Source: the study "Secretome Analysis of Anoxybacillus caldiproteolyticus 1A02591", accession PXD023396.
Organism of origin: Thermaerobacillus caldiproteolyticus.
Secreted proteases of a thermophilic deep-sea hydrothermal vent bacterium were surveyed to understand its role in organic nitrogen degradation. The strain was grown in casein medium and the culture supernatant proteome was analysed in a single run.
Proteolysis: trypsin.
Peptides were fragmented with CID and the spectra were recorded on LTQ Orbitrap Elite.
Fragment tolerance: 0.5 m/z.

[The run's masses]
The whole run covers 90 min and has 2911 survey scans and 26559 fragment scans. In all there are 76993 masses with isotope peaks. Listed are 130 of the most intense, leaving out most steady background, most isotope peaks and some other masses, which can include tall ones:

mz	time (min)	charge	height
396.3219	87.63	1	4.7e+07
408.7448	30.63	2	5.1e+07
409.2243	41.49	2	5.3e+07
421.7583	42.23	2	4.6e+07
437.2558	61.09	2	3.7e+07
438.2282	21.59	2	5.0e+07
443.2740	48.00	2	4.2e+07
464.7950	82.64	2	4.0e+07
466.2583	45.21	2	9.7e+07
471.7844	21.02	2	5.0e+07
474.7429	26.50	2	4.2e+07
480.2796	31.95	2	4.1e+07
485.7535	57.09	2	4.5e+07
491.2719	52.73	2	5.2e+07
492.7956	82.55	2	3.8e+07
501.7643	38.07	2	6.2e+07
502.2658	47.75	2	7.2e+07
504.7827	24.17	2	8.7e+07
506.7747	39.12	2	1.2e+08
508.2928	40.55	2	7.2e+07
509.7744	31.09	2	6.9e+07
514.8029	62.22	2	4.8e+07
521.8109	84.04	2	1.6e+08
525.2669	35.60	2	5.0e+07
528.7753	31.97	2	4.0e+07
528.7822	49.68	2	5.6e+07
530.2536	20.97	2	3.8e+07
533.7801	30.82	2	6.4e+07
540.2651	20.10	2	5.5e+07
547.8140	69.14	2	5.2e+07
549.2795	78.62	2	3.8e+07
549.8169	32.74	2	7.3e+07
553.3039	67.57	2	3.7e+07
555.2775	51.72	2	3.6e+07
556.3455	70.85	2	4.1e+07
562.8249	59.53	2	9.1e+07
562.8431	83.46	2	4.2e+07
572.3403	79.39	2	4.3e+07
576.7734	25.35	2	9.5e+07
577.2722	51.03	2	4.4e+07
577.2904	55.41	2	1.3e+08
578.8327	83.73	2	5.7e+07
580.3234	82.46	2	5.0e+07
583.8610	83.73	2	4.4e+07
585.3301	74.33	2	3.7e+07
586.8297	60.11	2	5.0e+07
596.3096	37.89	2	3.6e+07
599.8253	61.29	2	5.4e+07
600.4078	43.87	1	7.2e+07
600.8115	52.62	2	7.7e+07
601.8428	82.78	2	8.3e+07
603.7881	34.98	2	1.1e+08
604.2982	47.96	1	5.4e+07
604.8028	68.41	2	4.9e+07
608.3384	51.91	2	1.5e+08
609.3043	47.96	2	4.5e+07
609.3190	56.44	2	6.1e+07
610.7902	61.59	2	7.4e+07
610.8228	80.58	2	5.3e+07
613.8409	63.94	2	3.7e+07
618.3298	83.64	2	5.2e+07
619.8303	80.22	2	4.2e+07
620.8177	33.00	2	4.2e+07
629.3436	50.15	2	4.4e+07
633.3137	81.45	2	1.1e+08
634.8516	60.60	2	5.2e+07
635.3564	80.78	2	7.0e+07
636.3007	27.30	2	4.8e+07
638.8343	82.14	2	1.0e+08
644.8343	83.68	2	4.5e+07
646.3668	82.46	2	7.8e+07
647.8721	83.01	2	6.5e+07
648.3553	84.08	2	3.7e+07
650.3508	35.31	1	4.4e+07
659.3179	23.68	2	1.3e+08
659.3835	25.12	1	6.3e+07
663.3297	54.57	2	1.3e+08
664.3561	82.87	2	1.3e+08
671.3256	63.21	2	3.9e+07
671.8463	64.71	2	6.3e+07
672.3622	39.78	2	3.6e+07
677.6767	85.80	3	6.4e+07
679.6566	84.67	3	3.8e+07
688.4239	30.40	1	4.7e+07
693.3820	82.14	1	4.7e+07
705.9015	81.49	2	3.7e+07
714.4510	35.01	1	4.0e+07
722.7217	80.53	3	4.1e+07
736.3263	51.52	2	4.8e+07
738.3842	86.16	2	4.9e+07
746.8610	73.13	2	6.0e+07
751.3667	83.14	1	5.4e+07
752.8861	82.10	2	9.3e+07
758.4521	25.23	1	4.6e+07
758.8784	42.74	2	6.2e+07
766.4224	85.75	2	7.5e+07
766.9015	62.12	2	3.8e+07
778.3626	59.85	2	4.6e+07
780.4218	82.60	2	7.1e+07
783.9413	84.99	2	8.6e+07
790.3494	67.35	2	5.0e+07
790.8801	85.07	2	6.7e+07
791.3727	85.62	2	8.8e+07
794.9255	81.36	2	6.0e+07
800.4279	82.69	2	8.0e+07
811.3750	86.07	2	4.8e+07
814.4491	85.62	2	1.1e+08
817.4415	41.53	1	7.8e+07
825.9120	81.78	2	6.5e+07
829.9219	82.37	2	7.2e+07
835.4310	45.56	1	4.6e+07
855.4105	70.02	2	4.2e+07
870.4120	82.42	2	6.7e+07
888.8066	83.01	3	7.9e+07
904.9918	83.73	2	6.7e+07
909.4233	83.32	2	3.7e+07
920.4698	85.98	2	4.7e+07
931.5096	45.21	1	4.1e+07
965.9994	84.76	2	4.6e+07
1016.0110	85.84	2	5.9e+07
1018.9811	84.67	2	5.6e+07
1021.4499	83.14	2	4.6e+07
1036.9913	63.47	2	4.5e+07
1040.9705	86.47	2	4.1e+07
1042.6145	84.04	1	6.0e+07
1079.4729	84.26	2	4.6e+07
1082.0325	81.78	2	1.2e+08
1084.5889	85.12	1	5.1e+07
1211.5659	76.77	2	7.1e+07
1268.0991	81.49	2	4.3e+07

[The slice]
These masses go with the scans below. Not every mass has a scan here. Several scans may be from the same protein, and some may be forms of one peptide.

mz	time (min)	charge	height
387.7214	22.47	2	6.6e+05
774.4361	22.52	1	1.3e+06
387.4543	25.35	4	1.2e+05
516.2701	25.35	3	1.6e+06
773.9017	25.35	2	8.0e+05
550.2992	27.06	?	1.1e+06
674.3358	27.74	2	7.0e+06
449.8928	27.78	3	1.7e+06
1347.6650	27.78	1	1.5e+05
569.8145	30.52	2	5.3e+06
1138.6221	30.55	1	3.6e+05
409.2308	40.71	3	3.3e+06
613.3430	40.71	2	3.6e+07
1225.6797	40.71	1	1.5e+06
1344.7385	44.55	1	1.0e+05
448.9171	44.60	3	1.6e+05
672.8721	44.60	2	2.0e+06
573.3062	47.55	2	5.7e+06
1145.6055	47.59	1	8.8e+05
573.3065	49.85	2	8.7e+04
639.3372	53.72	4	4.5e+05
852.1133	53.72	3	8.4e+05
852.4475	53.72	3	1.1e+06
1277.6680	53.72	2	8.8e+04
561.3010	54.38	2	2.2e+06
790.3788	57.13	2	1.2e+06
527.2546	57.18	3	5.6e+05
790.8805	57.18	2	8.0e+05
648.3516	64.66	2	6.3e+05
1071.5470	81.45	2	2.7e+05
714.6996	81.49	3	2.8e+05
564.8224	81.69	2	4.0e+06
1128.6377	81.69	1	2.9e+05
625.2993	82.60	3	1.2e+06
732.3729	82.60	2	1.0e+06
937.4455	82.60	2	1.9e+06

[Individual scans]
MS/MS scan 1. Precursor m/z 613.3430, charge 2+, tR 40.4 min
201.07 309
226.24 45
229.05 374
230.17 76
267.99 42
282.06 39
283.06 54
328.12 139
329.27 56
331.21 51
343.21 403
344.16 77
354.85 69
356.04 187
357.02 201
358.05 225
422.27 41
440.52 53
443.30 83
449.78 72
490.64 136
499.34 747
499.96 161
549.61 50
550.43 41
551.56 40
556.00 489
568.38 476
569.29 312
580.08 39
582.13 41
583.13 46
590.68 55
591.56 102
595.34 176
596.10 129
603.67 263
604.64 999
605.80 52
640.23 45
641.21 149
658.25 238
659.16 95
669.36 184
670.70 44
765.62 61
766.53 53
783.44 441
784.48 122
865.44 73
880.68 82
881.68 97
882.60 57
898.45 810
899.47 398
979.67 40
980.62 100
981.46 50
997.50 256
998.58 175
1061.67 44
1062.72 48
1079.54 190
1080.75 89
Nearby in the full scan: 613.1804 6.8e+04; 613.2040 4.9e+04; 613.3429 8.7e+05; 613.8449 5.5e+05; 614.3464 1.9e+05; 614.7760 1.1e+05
What it could be:
  DLVDNTPKPVK (prob. 99%)
Annotated peaks:
| m/z | ion |
|---|---|
| 343.21 | y3 |
| 568.38 | y5 |
| 669.36 | y6 |
| 783.44 | y7 |
| 898.45 | y8 |
| 449.78 | y8++ |
| 997.50 | y9 |
| 499.34 | y9++ |
| 556.00 | y10++ |
| 229.05 | b2 |
| 328.12 | b3 |
| 443.30 | b4 |
| 658.25 | b6 |
| 1079.54 | b10 |
| 640.23 | b6-H2O |
| 641.21 | b6-NH3 |
| 865.44 | b8-H2O |
| 201.07 | a2 |
| 604.64 | precursor-H2O++ |
| 659.16 | b6 isotope |
| 784.48 | y7 isotope |
| 899.47 | y8 isotope |
| 998.58 | y9 isotope |

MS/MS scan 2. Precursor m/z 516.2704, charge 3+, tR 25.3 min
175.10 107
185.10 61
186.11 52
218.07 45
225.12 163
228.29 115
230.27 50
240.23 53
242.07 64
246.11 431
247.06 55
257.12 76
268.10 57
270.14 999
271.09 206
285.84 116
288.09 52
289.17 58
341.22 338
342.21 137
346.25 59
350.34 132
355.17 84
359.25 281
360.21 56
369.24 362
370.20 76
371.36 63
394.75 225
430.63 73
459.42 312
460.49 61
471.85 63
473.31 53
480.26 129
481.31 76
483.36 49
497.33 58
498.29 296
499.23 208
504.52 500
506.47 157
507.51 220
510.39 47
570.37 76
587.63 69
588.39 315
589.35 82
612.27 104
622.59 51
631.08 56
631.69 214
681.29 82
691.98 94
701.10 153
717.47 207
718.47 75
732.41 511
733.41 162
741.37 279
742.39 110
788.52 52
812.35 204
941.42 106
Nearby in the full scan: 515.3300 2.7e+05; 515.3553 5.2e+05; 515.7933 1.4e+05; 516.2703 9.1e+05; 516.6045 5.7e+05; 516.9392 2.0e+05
What it could be:
  EGVSKEEAEEIKAK (prob. 99%)
Annotated peaks:
| m/z | ion |
|---|---|
| 218.07 | y2 |
| 346.25 | y3 |
| 459.42 | y4 |
| 230.27 | y4++ |
| 588.39 | y5 |
| 717.47 | y6 |
| 359.25 | y6++ |
| 788.52 | y7 |
| 394.75 | y7++ |
| 631.69 | y11++ |
| 681.29 | y12++ |
| 480.26 | b9++ |
| 701.10 | b13++ |
| 570.37 | y5-H2O |
| 268.10 | b3-H2O |
| 355.17 | b4-H2O |
| 483.36 | b5-H2O |
| 612.27 | b6-H2O |
| 741.37 | b7-H2O |
| 812.35 | b8-H2O |
| 941.42 | b9-H2O |
| 691.98 | b13-H2O++ |
| 460.49 | y4 isotope |
| 589.35 | y5 isotope |
| 718.47 | y6 isotope |
| 742.39 | b7-H2O isotope |

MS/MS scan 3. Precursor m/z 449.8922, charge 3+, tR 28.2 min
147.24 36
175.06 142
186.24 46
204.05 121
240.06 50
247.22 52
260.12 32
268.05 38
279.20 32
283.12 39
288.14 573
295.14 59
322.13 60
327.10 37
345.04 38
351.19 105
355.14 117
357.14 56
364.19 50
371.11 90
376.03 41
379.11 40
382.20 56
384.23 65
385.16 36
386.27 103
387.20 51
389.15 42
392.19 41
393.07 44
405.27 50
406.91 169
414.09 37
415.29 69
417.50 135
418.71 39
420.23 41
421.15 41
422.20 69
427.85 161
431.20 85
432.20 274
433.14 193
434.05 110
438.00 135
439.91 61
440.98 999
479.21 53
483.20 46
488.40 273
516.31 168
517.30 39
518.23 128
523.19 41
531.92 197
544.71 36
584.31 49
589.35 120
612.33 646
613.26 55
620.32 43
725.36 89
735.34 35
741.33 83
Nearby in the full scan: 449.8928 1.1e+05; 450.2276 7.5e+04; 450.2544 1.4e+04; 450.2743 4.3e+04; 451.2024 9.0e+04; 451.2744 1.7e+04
Against scan 2, this peptide measures about 199.13 Da lighter. Shifted by that mass: scan 2's y3 to 147.24 (y1 here), y4 to 260.12 (y2 here), y5 to 389.15 (y3 here), y6 to 518.23 (y4 here), y7 to 589.35 (y5 here).
What it could be:
  EGVSKEEAEEIK (prob. 99%)
Annotated peaks:
| m/z | ion |
|---|---|
| 147.24 | y1 |
| 260.12 | y2 |
| 389.15 | y3 |
| 518.23 | y4 |
| 589.35 | y5 |
| 488.40 | y8++ |
| 531.92 | y9++ |
| 612.33 | b6-H2O |
| 741.33 | b7-H2O |
| 355.14 | b4-H2O or y9+++ |
| 371.11 | b7-H2O++ or y3-H2O |
| 406.91 | b8-H2O++ or y11+++ |
| 613.26 | b6-H2O isotope |

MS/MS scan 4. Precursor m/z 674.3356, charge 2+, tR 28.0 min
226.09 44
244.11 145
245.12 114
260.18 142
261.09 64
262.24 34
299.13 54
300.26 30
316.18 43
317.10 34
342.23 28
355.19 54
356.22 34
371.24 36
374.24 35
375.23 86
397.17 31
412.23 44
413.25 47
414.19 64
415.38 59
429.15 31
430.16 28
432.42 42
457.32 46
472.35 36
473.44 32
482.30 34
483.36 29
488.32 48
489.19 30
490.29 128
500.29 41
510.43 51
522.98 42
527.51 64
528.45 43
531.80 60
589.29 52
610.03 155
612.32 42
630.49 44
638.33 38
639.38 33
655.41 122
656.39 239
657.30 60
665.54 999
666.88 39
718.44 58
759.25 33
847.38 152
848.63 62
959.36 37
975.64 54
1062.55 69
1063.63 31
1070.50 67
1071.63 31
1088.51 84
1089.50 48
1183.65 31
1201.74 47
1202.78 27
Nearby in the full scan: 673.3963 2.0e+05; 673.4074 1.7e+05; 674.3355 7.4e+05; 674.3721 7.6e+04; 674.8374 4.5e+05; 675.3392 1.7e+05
Same neutral mass as scan 3, in a different charge state and at about the same time. Recurring here: scan 3's y2, y5, y8++ and y9++.
What it could be:
  EGVSKEEAEEIK (prob. 99%)
Annotated peaks:
| m/z | ion |
|---|---|
| 260.18 | y2 |
| 589.29 | y5 |
| 718.44 | y6 |
| 847.38 | y7 |
| 975.64 | y8 |
| 488.32 | y8++ |
| 1062.55 | y9 |
| 531.80 | y9++ |
| 610.03 | y11++ |
| 959.36 | b9 |
| 1088.51 | b10 |
| 371.24 | y3-H2O |
| 500.29 | y4-H2O |
| 355.19 | b4-H2O |
| 612.32 | b6-H2O |
| 1070.50 | b10-H2O |
| 1183.65 | b11-H2O |
| 665.54 | precursor-H2O++ |
| 1063.63 | y9 isotope |
| 1071.63 | b10-H2O isotope |
| 1089.50 | b10 isotope |

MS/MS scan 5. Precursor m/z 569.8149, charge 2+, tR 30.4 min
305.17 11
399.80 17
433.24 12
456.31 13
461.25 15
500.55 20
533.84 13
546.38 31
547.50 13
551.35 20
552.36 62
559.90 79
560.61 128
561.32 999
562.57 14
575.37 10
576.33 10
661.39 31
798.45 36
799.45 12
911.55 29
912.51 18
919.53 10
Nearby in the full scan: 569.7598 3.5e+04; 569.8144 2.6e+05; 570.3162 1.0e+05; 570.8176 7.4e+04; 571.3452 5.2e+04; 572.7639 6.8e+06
What it could be:
  QVLHDIQTGK (prob. 99%)
Annotated peaks:
| m/z | ion |
|---|---|
| 305.17 | y3 |
| 433.24 | y4 |
| 546.38 | y5 |
| 661.39 | y6 |
| 798.45 | y7 |
| 911.55 | y8 |
| 560.61 | precursor-H2O++ |
| 547.50 | y5 isotope |
| 799.45 | y7 isotope |
| 912.51 | y8 isotope |

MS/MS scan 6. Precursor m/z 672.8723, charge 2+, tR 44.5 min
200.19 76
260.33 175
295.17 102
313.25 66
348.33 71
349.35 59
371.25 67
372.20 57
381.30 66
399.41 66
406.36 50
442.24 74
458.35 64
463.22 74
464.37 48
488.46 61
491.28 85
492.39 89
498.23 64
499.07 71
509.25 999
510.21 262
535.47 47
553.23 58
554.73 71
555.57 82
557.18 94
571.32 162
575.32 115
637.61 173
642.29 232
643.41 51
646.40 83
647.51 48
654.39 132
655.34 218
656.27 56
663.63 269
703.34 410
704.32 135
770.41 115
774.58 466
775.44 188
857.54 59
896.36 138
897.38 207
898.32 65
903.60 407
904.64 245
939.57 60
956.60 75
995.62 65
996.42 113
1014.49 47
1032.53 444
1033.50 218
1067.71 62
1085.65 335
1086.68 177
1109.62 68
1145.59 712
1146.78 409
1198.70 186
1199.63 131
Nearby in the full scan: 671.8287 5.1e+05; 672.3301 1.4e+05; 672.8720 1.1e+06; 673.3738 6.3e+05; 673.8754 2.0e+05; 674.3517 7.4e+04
What it could be:
  AKLEEAGASVEIK (prob. 99%)
Annotated peaks:
| m/z | ion |
|---|---|
| 260.33 | y2 |
| 488.46 | y4 |
| 575.32 | y5 |
| 646.40 | y6 |
| 703.34 | y7 |
| 774.58 | y8 |
| 903.60 | y9 |
| 1032.53 | y10 |
| 1145.59 | y11 |
| 637.61 | y12++ |
| 200.19 | b2 |
| 313.25 | b3 |
| 442.24 | b4 |
| 571.32 | b5 |
| 642.29 | b6 |
| 770.41 | b8 |
| 857.54 | b9 |
| 956.60 | b10 |
| 1085.65 | b11 |
| 1198.70 | b12 |
| 371.25 | y3-H2O |
| 1014.49 | y10-H2O |
| 295.17 | b3-H2O |
| 553.23 | b5-H2O |
| 939.57 | b10-NH3 |
| 1067.71 | b11-H2O |
| 643.41 | b6 isotope |
| 704.32 | y7 isotope |
| 775.44 | y8 isotope |
| 904.64 | y9 isotope |
| 1033.50 | y10 isotope |
| 1086.68 | b11 isotope |
| 1146.78 | y11 isotope |
| 1199.63 | b12 isotope |

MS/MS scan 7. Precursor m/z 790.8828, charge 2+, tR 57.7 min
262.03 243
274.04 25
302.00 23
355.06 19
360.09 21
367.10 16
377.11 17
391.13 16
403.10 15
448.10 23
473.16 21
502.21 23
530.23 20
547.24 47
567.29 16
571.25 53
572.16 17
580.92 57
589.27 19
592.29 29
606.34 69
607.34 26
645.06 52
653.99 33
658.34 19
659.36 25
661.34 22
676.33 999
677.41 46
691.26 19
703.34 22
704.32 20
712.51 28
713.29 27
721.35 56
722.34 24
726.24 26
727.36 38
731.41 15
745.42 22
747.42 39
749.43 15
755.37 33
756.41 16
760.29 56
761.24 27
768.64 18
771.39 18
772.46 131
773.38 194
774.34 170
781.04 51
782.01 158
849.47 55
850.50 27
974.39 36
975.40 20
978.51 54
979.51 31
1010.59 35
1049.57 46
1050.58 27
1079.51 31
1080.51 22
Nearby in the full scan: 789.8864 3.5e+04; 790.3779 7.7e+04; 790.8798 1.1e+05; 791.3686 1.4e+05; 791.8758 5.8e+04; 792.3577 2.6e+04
What it could be:
  SWEQAEKDGFQVR picked at isotope +1 (prob. 99%)
Annotated peaks:
| m/z | ion |
|---|---|
| 606.34 | y5 |
| 721.35 | y6 |
| 849.47 | y7 |
| 978.51 | y8 |
| 1049.57 | y9 |
| 274.04 | b2 |
| 974.39 | b8 |
| 607.34 | y5 isotope |
| 722.34 | y6 isotope |
| 850.50 | y7 isotope |
| 975.40 | b8 isotope |
| 979.51 | y8 isotope |
| 1050.58 | y9 isotope |

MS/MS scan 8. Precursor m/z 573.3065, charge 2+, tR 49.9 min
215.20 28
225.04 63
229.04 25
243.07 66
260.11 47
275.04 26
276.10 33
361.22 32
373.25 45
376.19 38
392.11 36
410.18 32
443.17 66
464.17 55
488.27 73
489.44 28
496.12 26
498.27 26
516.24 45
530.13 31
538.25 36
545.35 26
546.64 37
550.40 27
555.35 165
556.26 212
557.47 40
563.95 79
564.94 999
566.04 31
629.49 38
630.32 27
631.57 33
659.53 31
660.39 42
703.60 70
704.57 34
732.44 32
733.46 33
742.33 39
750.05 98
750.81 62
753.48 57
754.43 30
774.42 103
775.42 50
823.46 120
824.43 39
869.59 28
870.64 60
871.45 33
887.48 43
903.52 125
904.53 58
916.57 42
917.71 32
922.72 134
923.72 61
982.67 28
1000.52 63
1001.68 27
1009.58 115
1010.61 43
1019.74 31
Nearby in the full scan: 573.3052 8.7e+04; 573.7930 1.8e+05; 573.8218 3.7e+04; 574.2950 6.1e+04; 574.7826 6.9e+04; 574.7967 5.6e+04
Against scan 6, this peptide measures about 199.13 Da lighter. The peaks in common include scan 6's y2, y4, y8 and y9. Moved by the same mass: scan 6's b4 to 243.07 (b2 here), b6 to 443.17 (b4 here).
What it could be:
  LEEAGASVEIK (prob. 95%)
Annotated peaks:
| m/z | ion |
|---|---|
| 260.11 | y2 |
| 488.27 | y4 |
| 774.42 | y8 |
| 903.52 | y9 |
| 243.07 | b2 |
| 443.17 | b4 |
| 225.04 | b2-H2O |
| 215.20 | a2 |
| 489.44 | y4 isotope |
| 775.42 | y8 isotope |
| 904.53 | y9 isotope |

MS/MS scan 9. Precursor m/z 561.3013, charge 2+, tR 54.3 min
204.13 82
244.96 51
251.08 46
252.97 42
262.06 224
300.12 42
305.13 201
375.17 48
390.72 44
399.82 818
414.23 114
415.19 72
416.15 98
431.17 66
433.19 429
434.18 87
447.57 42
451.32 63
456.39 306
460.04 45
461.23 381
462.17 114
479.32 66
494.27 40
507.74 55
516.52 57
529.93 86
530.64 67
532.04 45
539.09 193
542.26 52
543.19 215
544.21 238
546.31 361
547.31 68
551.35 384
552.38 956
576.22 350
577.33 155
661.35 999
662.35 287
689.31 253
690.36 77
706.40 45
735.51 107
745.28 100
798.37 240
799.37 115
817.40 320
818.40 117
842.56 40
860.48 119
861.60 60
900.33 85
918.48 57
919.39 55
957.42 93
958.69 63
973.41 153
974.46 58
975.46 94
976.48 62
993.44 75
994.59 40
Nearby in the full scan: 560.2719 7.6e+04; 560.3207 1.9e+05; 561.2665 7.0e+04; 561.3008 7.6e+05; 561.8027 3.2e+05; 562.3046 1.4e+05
Against scan 5, this peptide measures about 17.03 Da lighter. The peaks in common include that scan's y3, y4, y5, y6 and y7.
What it could be:
  [Gln->pyro-Glu]-QVLHDIQTGK (prob. 99%)
Annotated peaks:
| m/z | ion |
|---|---|
| 204.13 | y2 |
| 305.13 | y3 |
| 433.19 | y4 |
| 546.31 | y5 |
| 661.35 | y6 |
| 798.37 | y7 |
| 399.82 | y7++ |
| 456.39 | y8++ |
| 461.23 | b4 |
| 576.22 | b5 |
| 689.31 | b6 |
| 817.40 | b7 |
| 918.48 | b8 |
| 975.46 | b9 |
| 416.15 | y4-NH3 |
| 993.44 | y9-NH3 |
| 900.33 | b8-H2O |
| 957.42 | b9-H2O |
| 552.38 | precursor-H2O++ |
| 434.18 | y4 isotope |
| 462.17 | b4 isotope |
| 547.31 | y5 isotope |
| 577.33 | b5 isotope |
| 662.35 | y6 isotope |
| 690.36 | b6 isotope |
| 818.40 | b7 isotope |
| 976.48 | b9 isotope |
| 994.59 | y9-NH3 isotope |

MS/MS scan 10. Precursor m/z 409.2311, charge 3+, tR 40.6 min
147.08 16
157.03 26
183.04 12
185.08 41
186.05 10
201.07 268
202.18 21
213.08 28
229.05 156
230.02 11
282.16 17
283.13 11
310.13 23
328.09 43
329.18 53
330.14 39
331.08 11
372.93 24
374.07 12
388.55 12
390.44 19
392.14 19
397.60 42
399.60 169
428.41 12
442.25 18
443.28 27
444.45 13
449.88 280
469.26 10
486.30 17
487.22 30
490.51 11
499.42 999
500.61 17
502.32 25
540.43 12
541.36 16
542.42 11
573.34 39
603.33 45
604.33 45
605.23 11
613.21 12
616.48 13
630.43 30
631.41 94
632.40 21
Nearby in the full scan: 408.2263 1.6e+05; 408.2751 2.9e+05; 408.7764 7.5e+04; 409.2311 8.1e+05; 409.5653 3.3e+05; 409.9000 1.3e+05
Same neutral mass as scan 1, in a different charge state and at about the same time. Recurring here: that scan's b2, b3, b4, y8++ and y9++.
What it could be:
  DLVDNTPKPVK (prob. 98%)
Annotated peaks:
| m/z | ion |
|---|---|
| 449.88 | y8++ |
| 499.42 | y9++ |
| 229.05 | b2 |
| 328.09 | b3 |
| 443.28 | b4 |
| 310.13 | b3-H2O |
| 201.07 | a2 |

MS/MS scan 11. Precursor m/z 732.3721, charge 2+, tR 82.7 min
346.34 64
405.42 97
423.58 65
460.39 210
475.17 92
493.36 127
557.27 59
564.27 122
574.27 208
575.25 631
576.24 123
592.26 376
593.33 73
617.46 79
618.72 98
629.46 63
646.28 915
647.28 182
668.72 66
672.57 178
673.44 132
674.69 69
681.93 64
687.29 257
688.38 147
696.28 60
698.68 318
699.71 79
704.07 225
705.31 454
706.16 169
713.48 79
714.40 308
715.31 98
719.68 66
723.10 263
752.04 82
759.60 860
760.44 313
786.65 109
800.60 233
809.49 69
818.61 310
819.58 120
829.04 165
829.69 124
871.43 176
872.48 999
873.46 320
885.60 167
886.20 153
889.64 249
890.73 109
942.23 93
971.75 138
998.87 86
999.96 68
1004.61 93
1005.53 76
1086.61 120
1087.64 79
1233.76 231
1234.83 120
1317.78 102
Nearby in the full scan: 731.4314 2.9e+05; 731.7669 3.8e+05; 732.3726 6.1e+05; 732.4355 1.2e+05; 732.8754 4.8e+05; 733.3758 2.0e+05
What it could be:
  TEFDVILADGGAQK (prob. 99%)
Annotated peaks:
| m/z | ion |
|---|---|
| 346.34 | y3 |
| 460.39 | y5 |
| 575.25 | y6 |
| 646.28 | y7 |
| 759.60 | y8 |
| 872.48 | y9 |
| 971.75 | y10 |
| 1086.61 | y11 |
| 1233.76 | y12 |
| 617.46 | y12++ |
| 681.93 | y13++ |
| 493.36 | b4 |
| 592.26 | b5 |
| 705.31 | b6 |
| 818.61 | b7 |
| 889.64 | b8 |
| 1004.61 | b9 |
| 1317.78 | b13 |
| 557.27 | y6-H2O |
| 629.46 | y7-NH3 |
| 475.17 | b4-H2O |
| 574.27 | b5-H2O |
| 687.29 | b6-H2O |
| 800.60 | b7-H2O |
| 871.43 | b8-H2O |
| 564.27 | a5 |
| 576.24 | y6 isotope |
| 593.33 | b5 isotope |
| 647.28 | y7 isotope |
| 688.38 | b6-H2O isotope |
| 706.16 | b6 isotope |
| 760.44 | y8 isotope |
| 819.58 | b7 isotope |
| 873.46 | y9 isotope |
| 890.73 | b8 isotope |
| 1087.64 | y11 isotope |
| 1234.83 | y12 isotope |

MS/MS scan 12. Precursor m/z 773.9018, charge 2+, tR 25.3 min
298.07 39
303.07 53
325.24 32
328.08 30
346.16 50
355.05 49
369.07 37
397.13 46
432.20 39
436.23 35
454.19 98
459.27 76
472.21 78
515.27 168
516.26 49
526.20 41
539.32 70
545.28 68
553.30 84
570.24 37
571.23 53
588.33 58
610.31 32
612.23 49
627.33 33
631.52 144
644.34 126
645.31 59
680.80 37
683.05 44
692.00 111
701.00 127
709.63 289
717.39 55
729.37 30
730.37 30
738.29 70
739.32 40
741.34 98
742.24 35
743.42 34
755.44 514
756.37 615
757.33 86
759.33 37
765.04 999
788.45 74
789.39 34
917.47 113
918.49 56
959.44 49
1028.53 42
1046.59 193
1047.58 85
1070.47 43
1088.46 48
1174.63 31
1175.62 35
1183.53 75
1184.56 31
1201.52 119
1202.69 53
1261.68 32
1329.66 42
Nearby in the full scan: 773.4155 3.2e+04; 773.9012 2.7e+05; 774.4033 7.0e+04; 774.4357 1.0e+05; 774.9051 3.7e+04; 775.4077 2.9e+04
The same neutral mass as scan 2, at another charge and at about the same time. The peaks in common include that scan's y3, y4, y5, y6, y7 and y11++.
What it could be:
  EGVSKEEAEEIKAK (prob. 99%)
Annotated peaks:
| m/z | ion |
|---|---|
| 346.16 | y3 |
| 459.27 | y4 |
| 588.33 | y5 |
| 717.39 | y6 |
| 788.45 | y7 |
| 917.47 | y8 |
| 1046.59 | y9 |
| 1174.63 | y10 |
| 1261.68 | y11 |
| 631.52 | y11++ |
| 709.63 | y13++ |
| 759.33 | b7 |
| 959.44 | b9 |
| 1088.46 | b10 |
| 1201.52 | b11 |
| 1329.66 | b12 |
| 571.23 | y5-NH3 |
| 1028.53 | y9-H2O |
| 355.05 | b4-H2O |
| 612.23 | b6-H2O |
| 741.34 | b7-H2O |
| 1070.47 | b10-H2O |
| 1183.53 | b11-H2O |
| 692.00 | b13-H2O++ |
| 515.27 | y9-H2O++ or y9-NH3++ |
| 765.04 | precursor-H2O++ |
| 789.39 | y7 isotope |
| 918.49 | y8 isotope |
| 1047.58 | y9 isotope |
| 1202.69 | b11 isotope |

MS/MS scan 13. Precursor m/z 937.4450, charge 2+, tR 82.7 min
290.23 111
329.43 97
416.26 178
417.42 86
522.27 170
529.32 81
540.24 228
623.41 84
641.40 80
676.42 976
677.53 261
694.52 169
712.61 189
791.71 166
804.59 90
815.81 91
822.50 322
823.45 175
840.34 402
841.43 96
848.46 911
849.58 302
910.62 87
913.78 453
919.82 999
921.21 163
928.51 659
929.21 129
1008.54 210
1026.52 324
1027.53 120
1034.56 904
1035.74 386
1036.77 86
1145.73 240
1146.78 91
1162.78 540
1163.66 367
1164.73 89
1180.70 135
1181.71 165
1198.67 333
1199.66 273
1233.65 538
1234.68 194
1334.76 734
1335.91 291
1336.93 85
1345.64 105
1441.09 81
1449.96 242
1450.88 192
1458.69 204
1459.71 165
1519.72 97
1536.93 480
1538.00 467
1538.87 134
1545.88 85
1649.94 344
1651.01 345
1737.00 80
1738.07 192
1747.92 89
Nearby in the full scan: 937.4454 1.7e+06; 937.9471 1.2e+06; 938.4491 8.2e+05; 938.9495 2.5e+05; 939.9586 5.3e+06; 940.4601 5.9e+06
What it could be:
  HSISDTAQWGDFISGPR (prob. 99%)
Annotated peaks:
| m/z | ion |
|---|---|
| 329.43 | y3 |
| 416.26 | y4 |
| 529.32 | y5 |
| 676.42 | y6 |
| 791.71 | y7 |
| 848.46 | y8 |
| 1034.56 | y9 |
| 1162.78 | y10 |
| 1233.65 | y11 |
| 1334.76 | y12 |
| 1449.96 | y13 |
| 1536.93 | y14 |
| 1649.94 | y15 |
| 1737.00 | y16 |
| 540.24 | b5 |
| 641.40 | b6 |
| 712.61 | b7 |
| 840.34 | b8 |
| 1026.52 | b9 |
| 1198.67 | b11 |
| 1345.64 | b12 |
| 1458.69 | b13 |
| 1545.88 | b14 |
| 1519.72 | y14-NH3 |
| 522.27 | b5-H2O |
| 623.41 | b6-H2O |
| 694.52 | b7-H2O |
| 822.50 | b8-H2O |
| 1008.54 | b9-H2O |
| 1180.70 | b11-H2O |
| 1181.71 | b11-NH3 |
| 928.51 | precursor-H2O++ |
| 677.53 | y6 isotope |
| 841.43 | b8 isotope |
| 849.58 | y8 isotope |
| 1027.53 | b9 isotope |
| 1035.74 | y9 isotope |
| 1163.66 | y10 isotope |
| 1199.66 | b11 isotope |
| 1234.68 | y11 isotope |
| 1335.91 | y12 isotope |
| 1450.88 | y13 isotope |
| 1459.71 | b13 isotope |
| 1538.00 | y14 isotope |
| 1651.01 | y15 isotope |

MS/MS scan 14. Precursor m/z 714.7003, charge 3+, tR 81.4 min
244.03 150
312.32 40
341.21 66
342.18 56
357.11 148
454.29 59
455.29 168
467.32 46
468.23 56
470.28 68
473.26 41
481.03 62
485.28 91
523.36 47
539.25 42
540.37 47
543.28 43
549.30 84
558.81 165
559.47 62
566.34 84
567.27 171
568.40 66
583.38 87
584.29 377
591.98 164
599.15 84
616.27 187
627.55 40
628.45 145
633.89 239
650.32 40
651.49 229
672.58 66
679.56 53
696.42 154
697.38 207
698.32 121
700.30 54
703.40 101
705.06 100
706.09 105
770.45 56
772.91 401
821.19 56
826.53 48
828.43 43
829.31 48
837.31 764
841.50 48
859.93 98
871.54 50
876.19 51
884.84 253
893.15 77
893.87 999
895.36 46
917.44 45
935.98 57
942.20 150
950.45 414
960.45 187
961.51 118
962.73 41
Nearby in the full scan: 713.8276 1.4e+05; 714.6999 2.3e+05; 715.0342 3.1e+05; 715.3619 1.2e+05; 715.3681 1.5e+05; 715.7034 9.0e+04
What it could be:
  GWILENQANRPEFNAINR (prob. 99%)
Annotated peaks:
| m/z | ion |
|---|---|
| 473.26 | y4 |
| 960.45 | y8 |
| 558.81 | y9++ |
| 616.27 | y10++ |
| 651.49 | y11++ |
| 837.31 | y14++ |
| 893.87 | y15++ |
| 950.45 | y16++ |
| 633.89 | y16+++ |
| 244.03 | b2 |
| 357.11 | b3 |
| 470.28 | b4 |
| 599.15 | b5 |
| 841.50 | b7 |
| 591.98 | b10++ |
| 705.06 | b12++ |
| 455.29 | y4-H2O |
| 895.36 | b8-NH3 |
| 961.51 | y8 isotope |

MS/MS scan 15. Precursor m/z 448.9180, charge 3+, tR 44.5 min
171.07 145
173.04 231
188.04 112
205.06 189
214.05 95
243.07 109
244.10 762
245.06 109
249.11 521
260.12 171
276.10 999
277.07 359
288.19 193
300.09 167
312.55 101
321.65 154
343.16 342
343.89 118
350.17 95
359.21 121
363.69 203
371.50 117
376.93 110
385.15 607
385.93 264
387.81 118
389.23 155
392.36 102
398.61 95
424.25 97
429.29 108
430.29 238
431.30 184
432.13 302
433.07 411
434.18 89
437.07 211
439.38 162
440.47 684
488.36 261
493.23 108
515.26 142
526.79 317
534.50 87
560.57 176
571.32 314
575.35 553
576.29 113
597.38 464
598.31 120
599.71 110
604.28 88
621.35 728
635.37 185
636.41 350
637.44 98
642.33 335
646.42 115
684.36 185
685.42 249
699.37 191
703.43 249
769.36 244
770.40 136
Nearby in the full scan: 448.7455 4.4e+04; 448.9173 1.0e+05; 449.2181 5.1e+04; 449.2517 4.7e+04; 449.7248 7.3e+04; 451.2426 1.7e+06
The same neutral mass as scan 6, at another charge and at about the same time. The peaks in common include scan 6's b5, b6, y2, y4, y5, y6 and y7.
What it could be:
  AKLEEAGASVEIK (prob. 99%)
Annotated peaks:
| m/z | ion |
|---|---|
| 260.12 | y2 |
| 389.23 | y3 |
| 488.36 | y4 |
| 575.35 | y5 |
| 646.42 | y6 |
| 703.43 | y7 |
| 387.81 | y8++ |
| 571.32 | b5 |
| 642.33 | b6 |
| 321.65 | b6++ |
| 699.37 | b7 |
| 350.17 | b7++ |
| 429.29 | b9++ |
| 424.25 | b4-H2O |
| 576.29 | y5 isotope |

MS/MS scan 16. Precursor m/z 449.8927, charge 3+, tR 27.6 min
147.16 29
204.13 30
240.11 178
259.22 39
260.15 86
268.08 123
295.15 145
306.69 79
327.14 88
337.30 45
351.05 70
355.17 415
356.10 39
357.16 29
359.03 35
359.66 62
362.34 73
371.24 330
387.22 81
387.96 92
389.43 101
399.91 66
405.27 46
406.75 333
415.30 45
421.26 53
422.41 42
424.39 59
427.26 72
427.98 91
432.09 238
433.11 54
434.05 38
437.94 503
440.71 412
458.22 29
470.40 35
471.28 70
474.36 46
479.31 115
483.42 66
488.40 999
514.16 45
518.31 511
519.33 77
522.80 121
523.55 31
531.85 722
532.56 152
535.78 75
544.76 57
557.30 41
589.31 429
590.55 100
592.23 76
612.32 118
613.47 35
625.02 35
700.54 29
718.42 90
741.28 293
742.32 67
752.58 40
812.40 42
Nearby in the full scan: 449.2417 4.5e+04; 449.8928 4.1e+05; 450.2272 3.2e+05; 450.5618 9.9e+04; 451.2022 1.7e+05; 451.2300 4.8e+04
The same neutral mass as scan 4, in a different charge state and at about the same time. The peaks in common include scan 4's y2, y5, y6, y8++ and y9++.
What it could be:
  EGVSKEEAEEIK (prob. 99%)
Annotated peaks:
| m/z | ion |
|---|---|
| 147.16 | y1 |
| 260.15 | y2 |
| 389.43 | y3 |
| 518.31 | y4 |
| 589.31 | y5 |
| 295.15 | y5++ |
| 718.42 | y6 |
| 359.66 | y6++ |
| 424.39 | y7++ |
| 488.40 | y8++ |
| 531.85 | y9++ |
| 387.96 | y10+++ |
| 544.76 | b10++ |
| 479.31 | y8-H2O++ |
| 522.80 | y9-H2O++ |
| 268.08 | b3-H2O |
| 612.32 | b6-H2O |
| 812.40 | b8-H2O |
| 355.17 | y9+++ or b4-H2O |
| 371.24 | b7-H2O++ or y3-H2O |
| 519.33 | y4 isotope |
| 613.47 | b6-H2O isotope |

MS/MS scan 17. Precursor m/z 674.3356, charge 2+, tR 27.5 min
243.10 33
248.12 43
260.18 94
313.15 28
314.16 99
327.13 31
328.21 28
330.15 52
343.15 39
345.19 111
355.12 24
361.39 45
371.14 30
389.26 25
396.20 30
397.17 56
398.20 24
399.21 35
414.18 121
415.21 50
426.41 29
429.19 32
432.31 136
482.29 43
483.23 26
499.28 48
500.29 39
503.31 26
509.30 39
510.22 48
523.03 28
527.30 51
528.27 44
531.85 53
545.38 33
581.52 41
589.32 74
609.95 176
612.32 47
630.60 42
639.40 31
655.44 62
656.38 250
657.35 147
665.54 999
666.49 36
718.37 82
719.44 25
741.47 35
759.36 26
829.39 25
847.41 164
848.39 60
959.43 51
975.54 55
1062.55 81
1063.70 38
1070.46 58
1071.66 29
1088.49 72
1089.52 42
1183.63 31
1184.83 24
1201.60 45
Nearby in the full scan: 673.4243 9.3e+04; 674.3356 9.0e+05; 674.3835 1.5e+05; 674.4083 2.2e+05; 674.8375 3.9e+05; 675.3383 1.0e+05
The same precursor as scan 4. The peaks in common include scan 4's y2, y5, y6, y7, y8, y9, y9++ and y11++.
What it could be:
  EGVSKEEAEEIK (prob. 99%)
Annotated peaks:
| m/z | ion |
|---|---|
| 260.18 | y2 |
| 389.26 | y3 |
| 589.32 | y5 |
| 718.37 | y6 |
| 847.41 | y7 |
| 975.54 | y8 |
| 1062.55 | y9 |
| 531.85 | y9++ |
| 609.95 | y11++ |
| 759.36 | b7 |
| 959.43 | b9 |
| 1088.49 | b10 |
| 829.39 | y7-H2O |
| 355.12 | b4-H2O |
| 612.32 | b6-H2O |
| 1070.46 | b10-H2O |
| 1183.63 | b11-H2O |
| 345.19 | a4 |
| 665.54 | precursor-H2O++ |
| 719.44 | y6 isotope |
| 848.39 | y7 isotope |
| 1063.70 | y9 isotope |
| 1071.66 | b10-H2O isotope |
| 1089.52 | b10 isotope |
| 1184.83 | b11-H2O isotope |

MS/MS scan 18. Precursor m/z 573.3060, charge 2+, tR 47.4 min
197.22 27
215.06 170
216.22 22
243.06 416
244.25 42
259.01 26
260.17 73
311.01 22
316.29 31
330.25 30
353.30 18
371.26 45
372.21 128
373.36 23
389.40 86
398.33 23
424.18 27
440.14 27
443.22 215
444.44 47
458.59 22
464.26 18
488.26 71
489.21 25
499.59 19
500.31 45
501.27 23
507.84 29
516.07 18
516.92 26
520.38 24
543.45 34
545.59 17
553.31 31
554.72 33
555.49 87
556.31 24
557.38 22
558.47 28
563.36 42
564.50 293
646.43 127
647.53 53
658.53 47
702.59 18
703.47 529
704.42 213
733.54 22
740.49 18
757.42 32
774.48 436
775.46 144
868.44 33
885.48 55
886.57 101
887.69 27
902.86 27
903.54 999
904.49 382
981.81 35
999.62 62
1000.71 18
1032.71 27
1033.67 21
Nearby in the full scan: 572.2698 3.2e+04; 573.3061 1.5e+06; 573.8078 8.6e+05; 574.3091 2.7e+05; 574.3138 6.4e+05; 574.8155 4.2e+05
Same precursor as scan 8, but 2 min earlier. Shared peaks include that scan's b2, b4, y2, y4, y8 and y9.
What it could be:
  LEEAGASVEIK (prob. 99%)
Annotated peaks:
| m/z | ion |
|---|---|
| 260.17 | y2 |
| 389.40 | y3 |
| 488.26 | y4 |
| 646.43 | y6 |
| 703.47 | y7 |
| 774.48 | y8 |
| 903.54 | y9 |
| 1032.71 | y10 |
| 516.92 | y10++ |
| 243.06 | b2 |
| 372.21 | b3 |
| 443.22 | b4 |
| 500.31 | b5 |
| 658.53 | b7 |
| 999.62 | b10 |
| 371.26 | y3-H2O |
| 885.48 | y9-H2O |
| 553.31 | b6-H2O |
| 868.44 | b9-H2O |
| 215.06 | a2 |
| 886.57 | b9 or y9-NH3 |
| 564.50 | precursor-H2O++ |
| 373.36 | b3 isotope |
| 489.21 | y4 isotope |
| 647.53 | y6 isotope |
| 704.42 | y7 isotope |
| 775.46 | y8 isotope |
| 904.49 | y9 isotope |
| 1000.71 | b10 isotope |
| 1033.67 | y10 isotope |

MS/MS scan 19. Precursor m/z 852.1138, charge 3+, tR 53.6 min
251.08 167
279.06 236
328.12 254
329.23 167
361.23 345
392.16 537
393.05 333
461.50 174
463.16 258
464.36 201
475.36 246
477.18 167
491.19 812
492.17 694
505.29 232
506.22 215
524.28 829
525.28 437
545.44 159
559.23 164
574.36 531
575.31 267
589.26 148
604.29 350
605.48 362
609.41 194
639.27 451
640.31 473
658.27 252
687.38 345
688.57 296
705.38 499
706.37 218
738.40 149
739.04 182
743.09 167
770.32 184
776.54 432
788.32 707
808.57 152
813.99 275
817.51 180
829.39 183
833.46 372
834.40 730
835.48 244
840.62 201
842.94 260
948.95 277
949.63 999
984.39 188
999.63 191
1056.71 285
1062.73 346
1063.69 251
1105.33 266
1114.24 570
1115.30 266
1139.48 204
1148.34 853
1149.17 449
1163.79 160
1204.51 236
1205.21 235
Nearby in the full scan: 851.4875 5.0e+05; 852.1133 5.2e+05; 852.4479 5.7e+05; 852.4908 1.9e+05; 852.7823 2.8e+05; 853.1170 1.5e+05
Relative to scan 10, this peptide measures about 1328.65 Da heavier. Recurring here: scan 10's b3. Shifted by that mass, divided by the ion's charge: scan 10's y8++ to 1114.24 (y20++ here), y9++ to 1163.79 (y21++ here).
What it could be:
  DLVDNTPKPVKEGVSKEEAEEIK (prob. 99%)
Annotated peaks:
| m/z | ion |
|---|---|
| 589.26 | y5 |
| 1062.73 | y9 |
| 788.32 | y14++ |
| 948.95 | y17++ |
| 999.63 | y18++ |
| 1056.71 | y19++ |
| 1114.24 | y20++ |
| 1163.79 | y21++ |
| 813.99 | y22+++ |
| 328.12 | b3 |
| 658.27 | b6 |
| 604.29 | b11++ |
| 1148.34 | b21++ |
| 1204.51 | b22++ |
| 829.39 | y7-H2O |
| 640.31 | b6-H2O |
| 1063.69 | y9 isotope |

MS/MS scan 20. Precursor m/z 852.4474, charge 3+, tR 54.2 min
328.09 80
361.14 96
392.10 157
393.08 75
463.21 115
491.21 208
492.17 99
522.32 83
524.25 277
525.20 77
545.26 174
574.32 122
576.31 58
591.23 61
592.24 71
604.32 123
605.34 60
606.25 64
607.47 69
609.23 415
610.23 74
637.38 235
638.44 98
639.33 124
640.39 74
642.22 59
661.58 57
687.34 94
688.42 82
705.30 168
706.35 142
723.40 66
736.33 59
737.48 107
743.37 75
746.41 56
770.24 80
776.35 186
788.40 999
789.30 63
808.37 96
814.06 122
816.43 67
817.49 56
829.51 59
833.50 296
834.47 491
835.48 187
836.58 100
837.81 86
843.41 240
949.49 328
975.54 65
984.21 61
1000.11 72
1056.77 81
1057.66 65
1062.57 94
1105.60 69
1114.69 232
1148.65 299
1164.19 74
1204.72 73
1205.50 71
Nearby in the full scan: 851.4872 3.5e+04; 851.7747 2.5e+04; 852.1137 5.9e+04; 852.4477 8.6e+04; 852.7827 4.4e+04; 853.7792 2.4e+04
What it could be:
  DLVDNTPKPVKEGVSKEEAEEIK picked at isotope +1 (prob. 75%)
Annotated peaks:
| m/z | ion |
|---|---|
| 975.54 | y8 |
| 1062.57 | y9 |
| 788.40 | y14++ |
| 949.49 | y17++ |
| 1056.77 | y19++ |
| 776.35 | y21+++ |
| 814.06 | y22+++ |
| 328.09 | b3 |
| 491.21 | b9++ |
| 604.32 | b11++ |
| 1204.72 | b22++ |
| 829.51 | y7-H2O |

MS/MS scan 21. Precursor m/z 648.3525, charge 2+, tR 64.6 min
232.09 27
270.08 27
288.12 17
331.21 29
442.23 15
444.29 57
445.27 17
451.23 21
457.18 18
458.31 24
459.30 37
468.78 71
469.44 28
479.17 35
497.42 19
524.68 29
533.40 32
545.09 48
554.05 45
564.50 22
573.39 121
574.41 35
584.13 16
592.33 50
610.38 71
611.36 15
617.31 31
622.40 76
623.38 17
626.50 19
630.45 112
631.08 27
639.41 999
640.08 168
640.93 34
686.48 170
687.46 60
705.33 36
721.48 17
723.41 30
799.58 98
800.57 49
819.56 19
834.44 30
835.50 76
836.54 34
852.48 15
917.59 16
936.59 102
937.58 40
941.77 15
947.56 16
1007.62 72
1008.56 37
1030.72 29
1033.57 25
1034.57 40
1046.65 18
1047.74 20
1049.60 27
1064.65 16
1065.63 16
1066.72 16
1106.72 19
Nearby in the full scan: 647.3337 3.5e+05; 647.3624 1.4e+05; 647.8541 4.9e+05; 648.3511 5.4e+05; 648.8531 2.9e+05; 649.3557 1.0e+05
What it could be:
  ETEHLIEIVGR (prob. 99%)
Annotated peaks:
| m/z | ion |
|---|---|
| 232.09 | y2 |
| 331.21 | y3 |
| 444.29 | y4 |
| 573.39 | y5 |
| 686.48 | y6 |
| 799.58 | y7 |
| 936.59 | y8 |
| 610.38 | b5 |
| 723.41 | b6 |
| 852.48 | b7 |
| 1064.65 | b9 |
| 479.17 | b4-H2O |
| 592.33 | b5-H2O |
| 705.33 | b6-H2O |
| 834.44 | b7-H2O |
| 639.41 | precursor-H2O++ |
| 445.27 | y4 isotope |
| 574.41 | y5 isotope |
| 611.36 | b5 isotope |
| 687.46 | y6 isotope |
| 800.57 | y7 isotope |

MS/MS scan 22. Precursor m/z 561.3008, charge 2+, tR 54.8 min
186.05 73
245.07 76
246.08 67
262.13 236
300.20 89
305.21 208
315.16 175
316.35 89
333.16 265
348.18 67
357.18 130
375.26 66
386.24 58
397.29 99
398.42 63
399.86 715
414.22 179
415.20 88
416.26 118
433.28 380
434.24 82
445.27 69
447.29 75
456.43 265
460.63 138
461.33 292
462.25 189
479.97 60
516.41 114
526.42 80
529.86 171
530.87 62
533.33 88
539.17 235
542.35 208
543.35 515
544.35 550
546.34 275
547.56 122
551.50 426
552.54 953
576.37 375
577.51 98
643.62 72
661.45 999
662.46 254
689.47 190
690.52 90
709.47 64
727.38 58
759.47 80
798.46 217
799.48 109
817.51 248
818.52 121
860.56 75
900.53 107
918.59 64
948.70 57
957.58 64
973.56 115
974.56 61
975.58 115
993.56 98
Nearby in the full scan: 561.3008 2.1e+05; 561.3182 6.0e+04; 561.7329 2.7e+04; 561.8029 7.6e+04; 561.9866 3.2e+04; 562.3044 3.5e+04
The same precursor as scan 9. Shared peaks include that scan's b9, y3, y4, y5, y6, y7, y7++ and y8++.
What it could be:
  [Gln->pyro-Glu]-QVLHDIQTGK (prob. 99%)
Annotated peaks:
| m/z | ion |
|---|---|
| 305.21 | y3 |
| 433.28 | y4 |
| 546.34 | y5 |
| 661.45 | y6 |
| 798.46 | y7 |
| 399.86 | y7++ |
| 456.43 | y8++ |
| 461.33 | b4 |
| 576.37 | b5 |
| 689.47 | b6 |
| 817.51 | b7 |
| 918.59 | b8 |
| 975.58 | b9 |
| 416.26 | y4-NH3 |
| 447.29 | y8-H2O++ |
| 993.56 | y9-NH3 |
| 900.53 | b8-H2O |
| 957.58 | b9-H2O |
| 552.54 | precursor-H2O++ |
| 434.24 | y4 isotope |
| 577.51 | b5 isotope |
| 662.46 | y6 isotope |
| 690.52 | b6 isotope |
| 818.52 | b7 isotope |

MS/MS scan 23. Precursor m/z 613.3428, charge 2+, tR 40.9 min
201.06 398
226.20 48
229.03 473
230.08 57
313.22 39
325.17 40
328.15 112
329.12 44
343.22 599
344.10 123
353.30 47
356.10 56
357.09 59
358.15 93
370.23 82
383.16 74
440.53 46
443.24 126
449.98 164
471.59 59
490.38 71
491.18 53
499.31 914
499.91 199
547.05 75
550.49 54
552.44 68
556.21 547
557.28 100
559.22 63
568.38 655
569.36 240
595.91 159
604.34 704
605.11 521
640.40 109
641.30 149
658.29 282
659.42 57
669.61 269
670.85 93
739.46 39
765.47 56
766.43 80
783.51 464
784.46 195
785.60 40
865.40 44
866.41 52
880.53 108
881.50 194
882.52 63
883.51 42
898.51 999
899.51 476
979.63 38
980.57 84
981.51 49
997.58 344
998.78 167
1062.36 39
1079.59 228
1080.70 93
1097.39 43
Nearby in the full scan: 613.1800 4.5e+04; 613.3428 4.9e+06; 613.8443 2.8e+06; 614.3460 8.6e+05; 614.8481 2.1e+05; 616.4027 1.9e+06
The same precursor as scan 1. Shared peaks include scan 1's y5, y6, y7, y8, y8++, y9, y9++ and y10++.
What it could be:
  DLVDNTPKPVK (prob. 99%)
Annotated peaks:
| m/z | ion |
|---|---|
| 343.22 | y3 |
| 568.38 | y5 |
| 669.61 | y6 |
| 783.51 | y7 |
| 898.51 | y8 |
| 449.98 | y8++ |
| 997.58 | y9 |
| 499.31 | y9++ |
| 556.21 | y10++ |
| 229.03 | b2 |
| 328.15 | b3 |
| 443.24 | b4 |
| 557.28 | b5 |
| 658.29 | b6 |
| 883.51 | b8 |
| 1079.59 | b10 |
| 325.17 | y3-H2O |
| 765.47 | y7-H2O |
| 766.43 | y7-NH3 |
| 880.53 | y8-H2O |
| 881.50 | y8-NH3 |
| 979.63 | y9-H2O |
| 640.40 | b6-H2O |
| 641.30 | b6-NH3 |
| 865.40 | b8-H2O |
| 866.41 | b8-NH3 |
| 201.06 | a2 |
| 980.57 | b9 or y9-NH3 |
| 604.34 | precursor-H2O++ |
| 569.36 | y5 isotope |
| 659.42 | b6 isotope |
| 784.46 | y7 isotope |
| 882.52 | y8-NH3 isotope |
| 899.51 | y8 isotope |
| 1080.70 | b10 isotope |

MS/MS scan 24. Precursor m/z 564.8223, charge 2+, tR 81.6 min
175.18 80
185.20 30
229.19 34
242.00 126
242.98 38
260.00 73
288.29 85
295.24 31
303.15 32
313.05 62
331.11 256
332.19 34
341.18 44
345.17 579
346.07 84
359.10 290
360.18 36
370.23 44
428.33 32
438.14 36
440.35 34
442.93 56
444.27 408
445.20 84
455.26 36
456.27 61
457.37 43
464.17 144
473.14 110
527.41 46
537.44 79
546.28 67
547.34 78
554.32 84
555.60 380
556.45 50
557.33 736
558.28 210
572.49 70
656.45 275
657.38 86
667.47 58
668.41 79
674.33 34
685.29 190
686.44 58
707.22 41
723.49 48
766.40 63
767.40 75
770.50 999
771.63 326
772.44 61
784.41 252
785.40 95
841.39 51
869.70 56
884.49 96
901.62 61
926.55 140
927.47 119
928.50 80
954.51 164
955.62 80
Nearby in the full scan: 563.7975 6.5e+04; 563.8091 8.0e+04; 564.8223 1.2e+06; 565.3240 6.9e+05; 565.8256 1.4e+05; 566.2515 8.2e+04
What it could be:
  DSGVNVIVGLR (prob. 99%)
Annotated peaks:
| m/z | ion |
|---|---|
| 175.18 | y1 |
| 288.29 | y2 |
| 345.17 | y3 |
| 444.27 | y4 |
| 557.33 | y5 |
| 656.45 | y6 |
| 770.50 | y7 |
| 926.55 | y9 |
| 260.00 | b3 |
| 359.10 | b4 |
| 473.14 | b5 |
| 685.29 | b7 |
| 784.41 | b8 |
| 841.39 | b9 |
| 954.51 | b10 |
| 242.00 | b3-H2O |
| 341.18 | b4-H2O |
| 554.32 | b6-H2O |
| 766.40 | b8-H2O |
| 767.40 | b8-NH3 |
| 331.11 | a4 |
| 555.60 | precursor-H2O++ |
| 360.18 | b4 isotope |
| 445.20 | y4 isotope |
| 558.28 | y5 isotope |
| 657.38 | y6 isotope |
| 686.44 | b7 isotope |
| 771.63 | y7 isotope |
| 785.40 | b8 isotope |
| 955.62 | b10 isotope |

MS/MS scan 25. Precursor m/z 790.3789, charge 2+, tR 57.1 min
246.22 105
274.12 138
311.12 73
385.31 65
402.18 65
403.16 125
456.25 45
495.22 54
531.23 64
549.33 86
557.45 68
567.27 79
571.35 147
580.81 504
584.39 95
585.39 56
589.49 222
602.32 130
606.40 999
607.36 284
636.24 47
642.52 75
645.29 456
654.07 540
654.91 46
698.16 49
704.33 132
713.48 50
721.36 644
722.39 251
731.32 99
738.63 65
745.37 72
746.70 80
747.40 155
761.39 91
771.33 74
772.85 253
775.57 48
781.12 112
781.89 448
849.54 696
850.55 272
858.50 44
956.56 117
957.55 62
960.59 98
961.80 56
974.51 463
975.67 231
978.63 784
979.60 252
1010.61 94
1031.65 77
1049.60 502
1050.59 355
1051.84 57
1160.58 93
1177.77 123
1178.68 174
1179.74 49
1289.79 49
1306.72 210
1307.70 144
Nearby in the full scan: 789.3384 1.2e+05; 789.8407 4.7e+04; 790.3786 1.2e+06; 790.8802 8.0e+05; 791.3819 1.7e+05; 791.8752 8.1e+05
What it could be:
  SWEQAEKDGFQVR (prob. 99%)
Annotated peaks:
| m/z | ion |
|---|---|
| 402.18 | y3 |
| 549.33 | y4 |
| 606.40 | y5 |
| 721.36 | y6 |
| 849.54 | y7 |
| 978.63 | y8 |
| 1049.60 | y9 |
| 1177.77 | y10 |
| 403.16 | b3 |
| 531.23 | b4 |
| 602.32 | b5 |
| 731.32 | b6 |
| 974.51 | b8 |
| 1178.68 | b10 |
| 704.33 | y6-NH3 |
| 960.59 | y8-H2O |
| 584.39 | b5-H2O |
| 713.48 | b6-H2O |
| 956.56 | b8-H2O |
| 246.22 | a2 |
| 274.12 | b2 or y2 |
| 589.49 | y10++ or y5-NH3 |
| 654.07 | y11++ or b11++ |
| 1160.58 | b10-H2O or y10-NH3 |
| 1306.72 | y11 or b11 |
| 607.36 | y5 isotope |
| 722.39 | y6 isotope |
| 850.55 | y7 isotope |
| 975.67 | b8 isotope |
| 979.60 | y8 isotope |
| 1050.59 | y9 isotope |
| 1179.74 | b10 isotope |

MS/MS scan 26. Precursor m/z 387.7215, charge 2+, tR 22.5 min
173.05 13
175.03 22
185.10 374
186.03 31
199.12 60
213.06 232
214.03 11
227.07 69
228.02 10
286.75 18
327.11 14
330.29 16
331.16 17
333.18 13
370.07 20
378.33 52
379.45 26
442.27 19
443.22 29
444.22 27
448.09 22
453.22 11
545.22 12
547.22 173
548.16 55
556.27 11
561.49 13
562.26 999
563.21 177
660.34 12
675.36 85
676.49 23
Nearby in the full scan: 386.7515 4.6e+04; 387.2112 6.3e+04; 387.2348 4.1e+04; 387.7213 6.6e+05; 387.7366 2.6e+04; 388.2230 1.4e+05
What it could be:
  VINDSVK (prob. 98%)
Annotated peaks:
| m/z | ion |
|---|---|
| 448.09 | y4 |
| 562.26 | y5 |
| 675.36 | y6 |
| 213.06 | b2 |
| 185.10 | a2 |
| 563.21 | y5 isotope |
| 676.49 | y6 isotope |

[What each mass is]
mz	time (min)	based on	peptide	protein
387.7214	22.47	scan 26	VINDSVK	ilvC
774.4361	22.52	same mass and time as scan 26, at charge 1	VINDSVK	ilvC
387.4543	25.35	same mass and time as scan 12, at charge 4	EGVSKEEAEEIKAK	rplL
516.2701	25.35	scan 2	EGVSKEEAEEIKAK	rplL
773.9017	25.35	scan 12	EGVSKEEAEEIKAK	rplL
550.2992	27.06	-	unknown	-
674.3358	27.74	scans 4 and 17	EGVSKEEAEEIK	rplL
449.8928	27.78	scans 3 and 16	EGVSKEEAEEIK	rplL
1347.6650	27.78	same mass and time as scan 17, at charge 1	EGVSKEEAEEIK	rplL
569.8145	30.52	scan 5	QVLHDIQTGK	ilvC
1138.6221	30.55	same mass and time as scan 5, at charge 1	QVLHDIQTGK	ilvC
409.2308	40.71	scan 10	DLVDNTPKPVK	rplL
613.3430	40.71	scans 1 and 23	DLVDNTPKPVK	rplL
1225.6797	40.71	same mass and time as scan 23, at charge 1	DLVDNTPKPVK	rplL
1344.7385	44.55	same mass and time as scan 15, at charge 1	AKLEEAGASVEIK	rplL
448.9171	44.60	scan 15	AKLEEAGASVEIK	rplL
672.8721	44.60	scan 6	AKLEEAGASVEIK	rplL
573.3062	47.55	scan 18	LEEAGASVEIK	rplL
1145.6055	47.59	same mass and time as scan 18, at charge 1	LEEAGASVEIK	rplL
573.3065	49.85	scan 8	LEEAGASVEIK	rplL
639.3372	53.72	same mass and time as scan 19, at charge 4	DLVDNTPKPVKEGVSKEEAEEIK	rplL
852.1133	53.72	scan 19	DLVDNTPKPVKEGVSKEEAEEIK	rplL
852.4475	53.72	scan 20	DLVDNTPKPVKEGVSKEEAEEIK picked at isotope +1 (uncertain)	rplL, if the peptide is right
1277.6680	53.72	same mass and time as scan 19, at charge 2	DLVDNTPKPVKEGVSKEEAEEIK	rplL
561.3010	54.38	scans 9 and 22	[Gln->pyro-Glu]-QVLHDIQTGK	ilvC
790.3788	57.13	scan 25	SWEQAEKDGFQVR	ilvC
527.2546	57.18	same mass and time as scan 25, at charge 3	SWEQAEKDGFQVR	ilvC
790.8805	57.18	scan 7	SWEQAEKDGFQVR picked at isotope +1	ilvC
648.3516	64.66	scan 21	ETEHLIEIVGR	ilvC
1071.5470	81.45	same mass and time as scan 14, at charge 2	GWILENQANRPEFNAINR	ilvC
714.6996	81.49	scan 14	GWILENQANRPEFNAINR	ilvC
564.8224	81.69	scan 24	DSGVNVIVGLR	ilvC
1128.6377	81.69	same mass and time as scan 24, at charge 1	DSGVNVIVGLR	ilvC
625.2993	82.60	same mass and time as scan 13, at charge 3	HSISDTAQWGDFISGPR	ilvC
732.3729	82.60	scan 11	TEFDVILADGGAQK	rplL
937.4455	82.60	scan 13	HSISDTAQWGDFISGPR	ilvC

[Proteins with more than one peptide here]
- Scans 1, 2, 3, 4, 6, 8, 10, 11, 12, 15, 16, 17, 18, 19 and 23: 7 peptides of Large ribosomal subunit protein bL12 (rplL, A0A7W0C046, Thermaerobacillus caldiproteolyticus). These scans cover residues 54-67 and 87-122 of its 122 residues. Scan 20 may belong here too.
- Scans 5, 7, 9, 13, 14, 21, 22, 24, 25 and 26: 7 peptides of Ketol-acid reductoisomerase (NADP(+)) (ilvC, A0A7W0BX68, Thermaerobacillus caldiproteolyticus). These scans cover residues 38-48, 52-64, 248-271, 276-285, 289-306 and 308-318 of its 341 residues.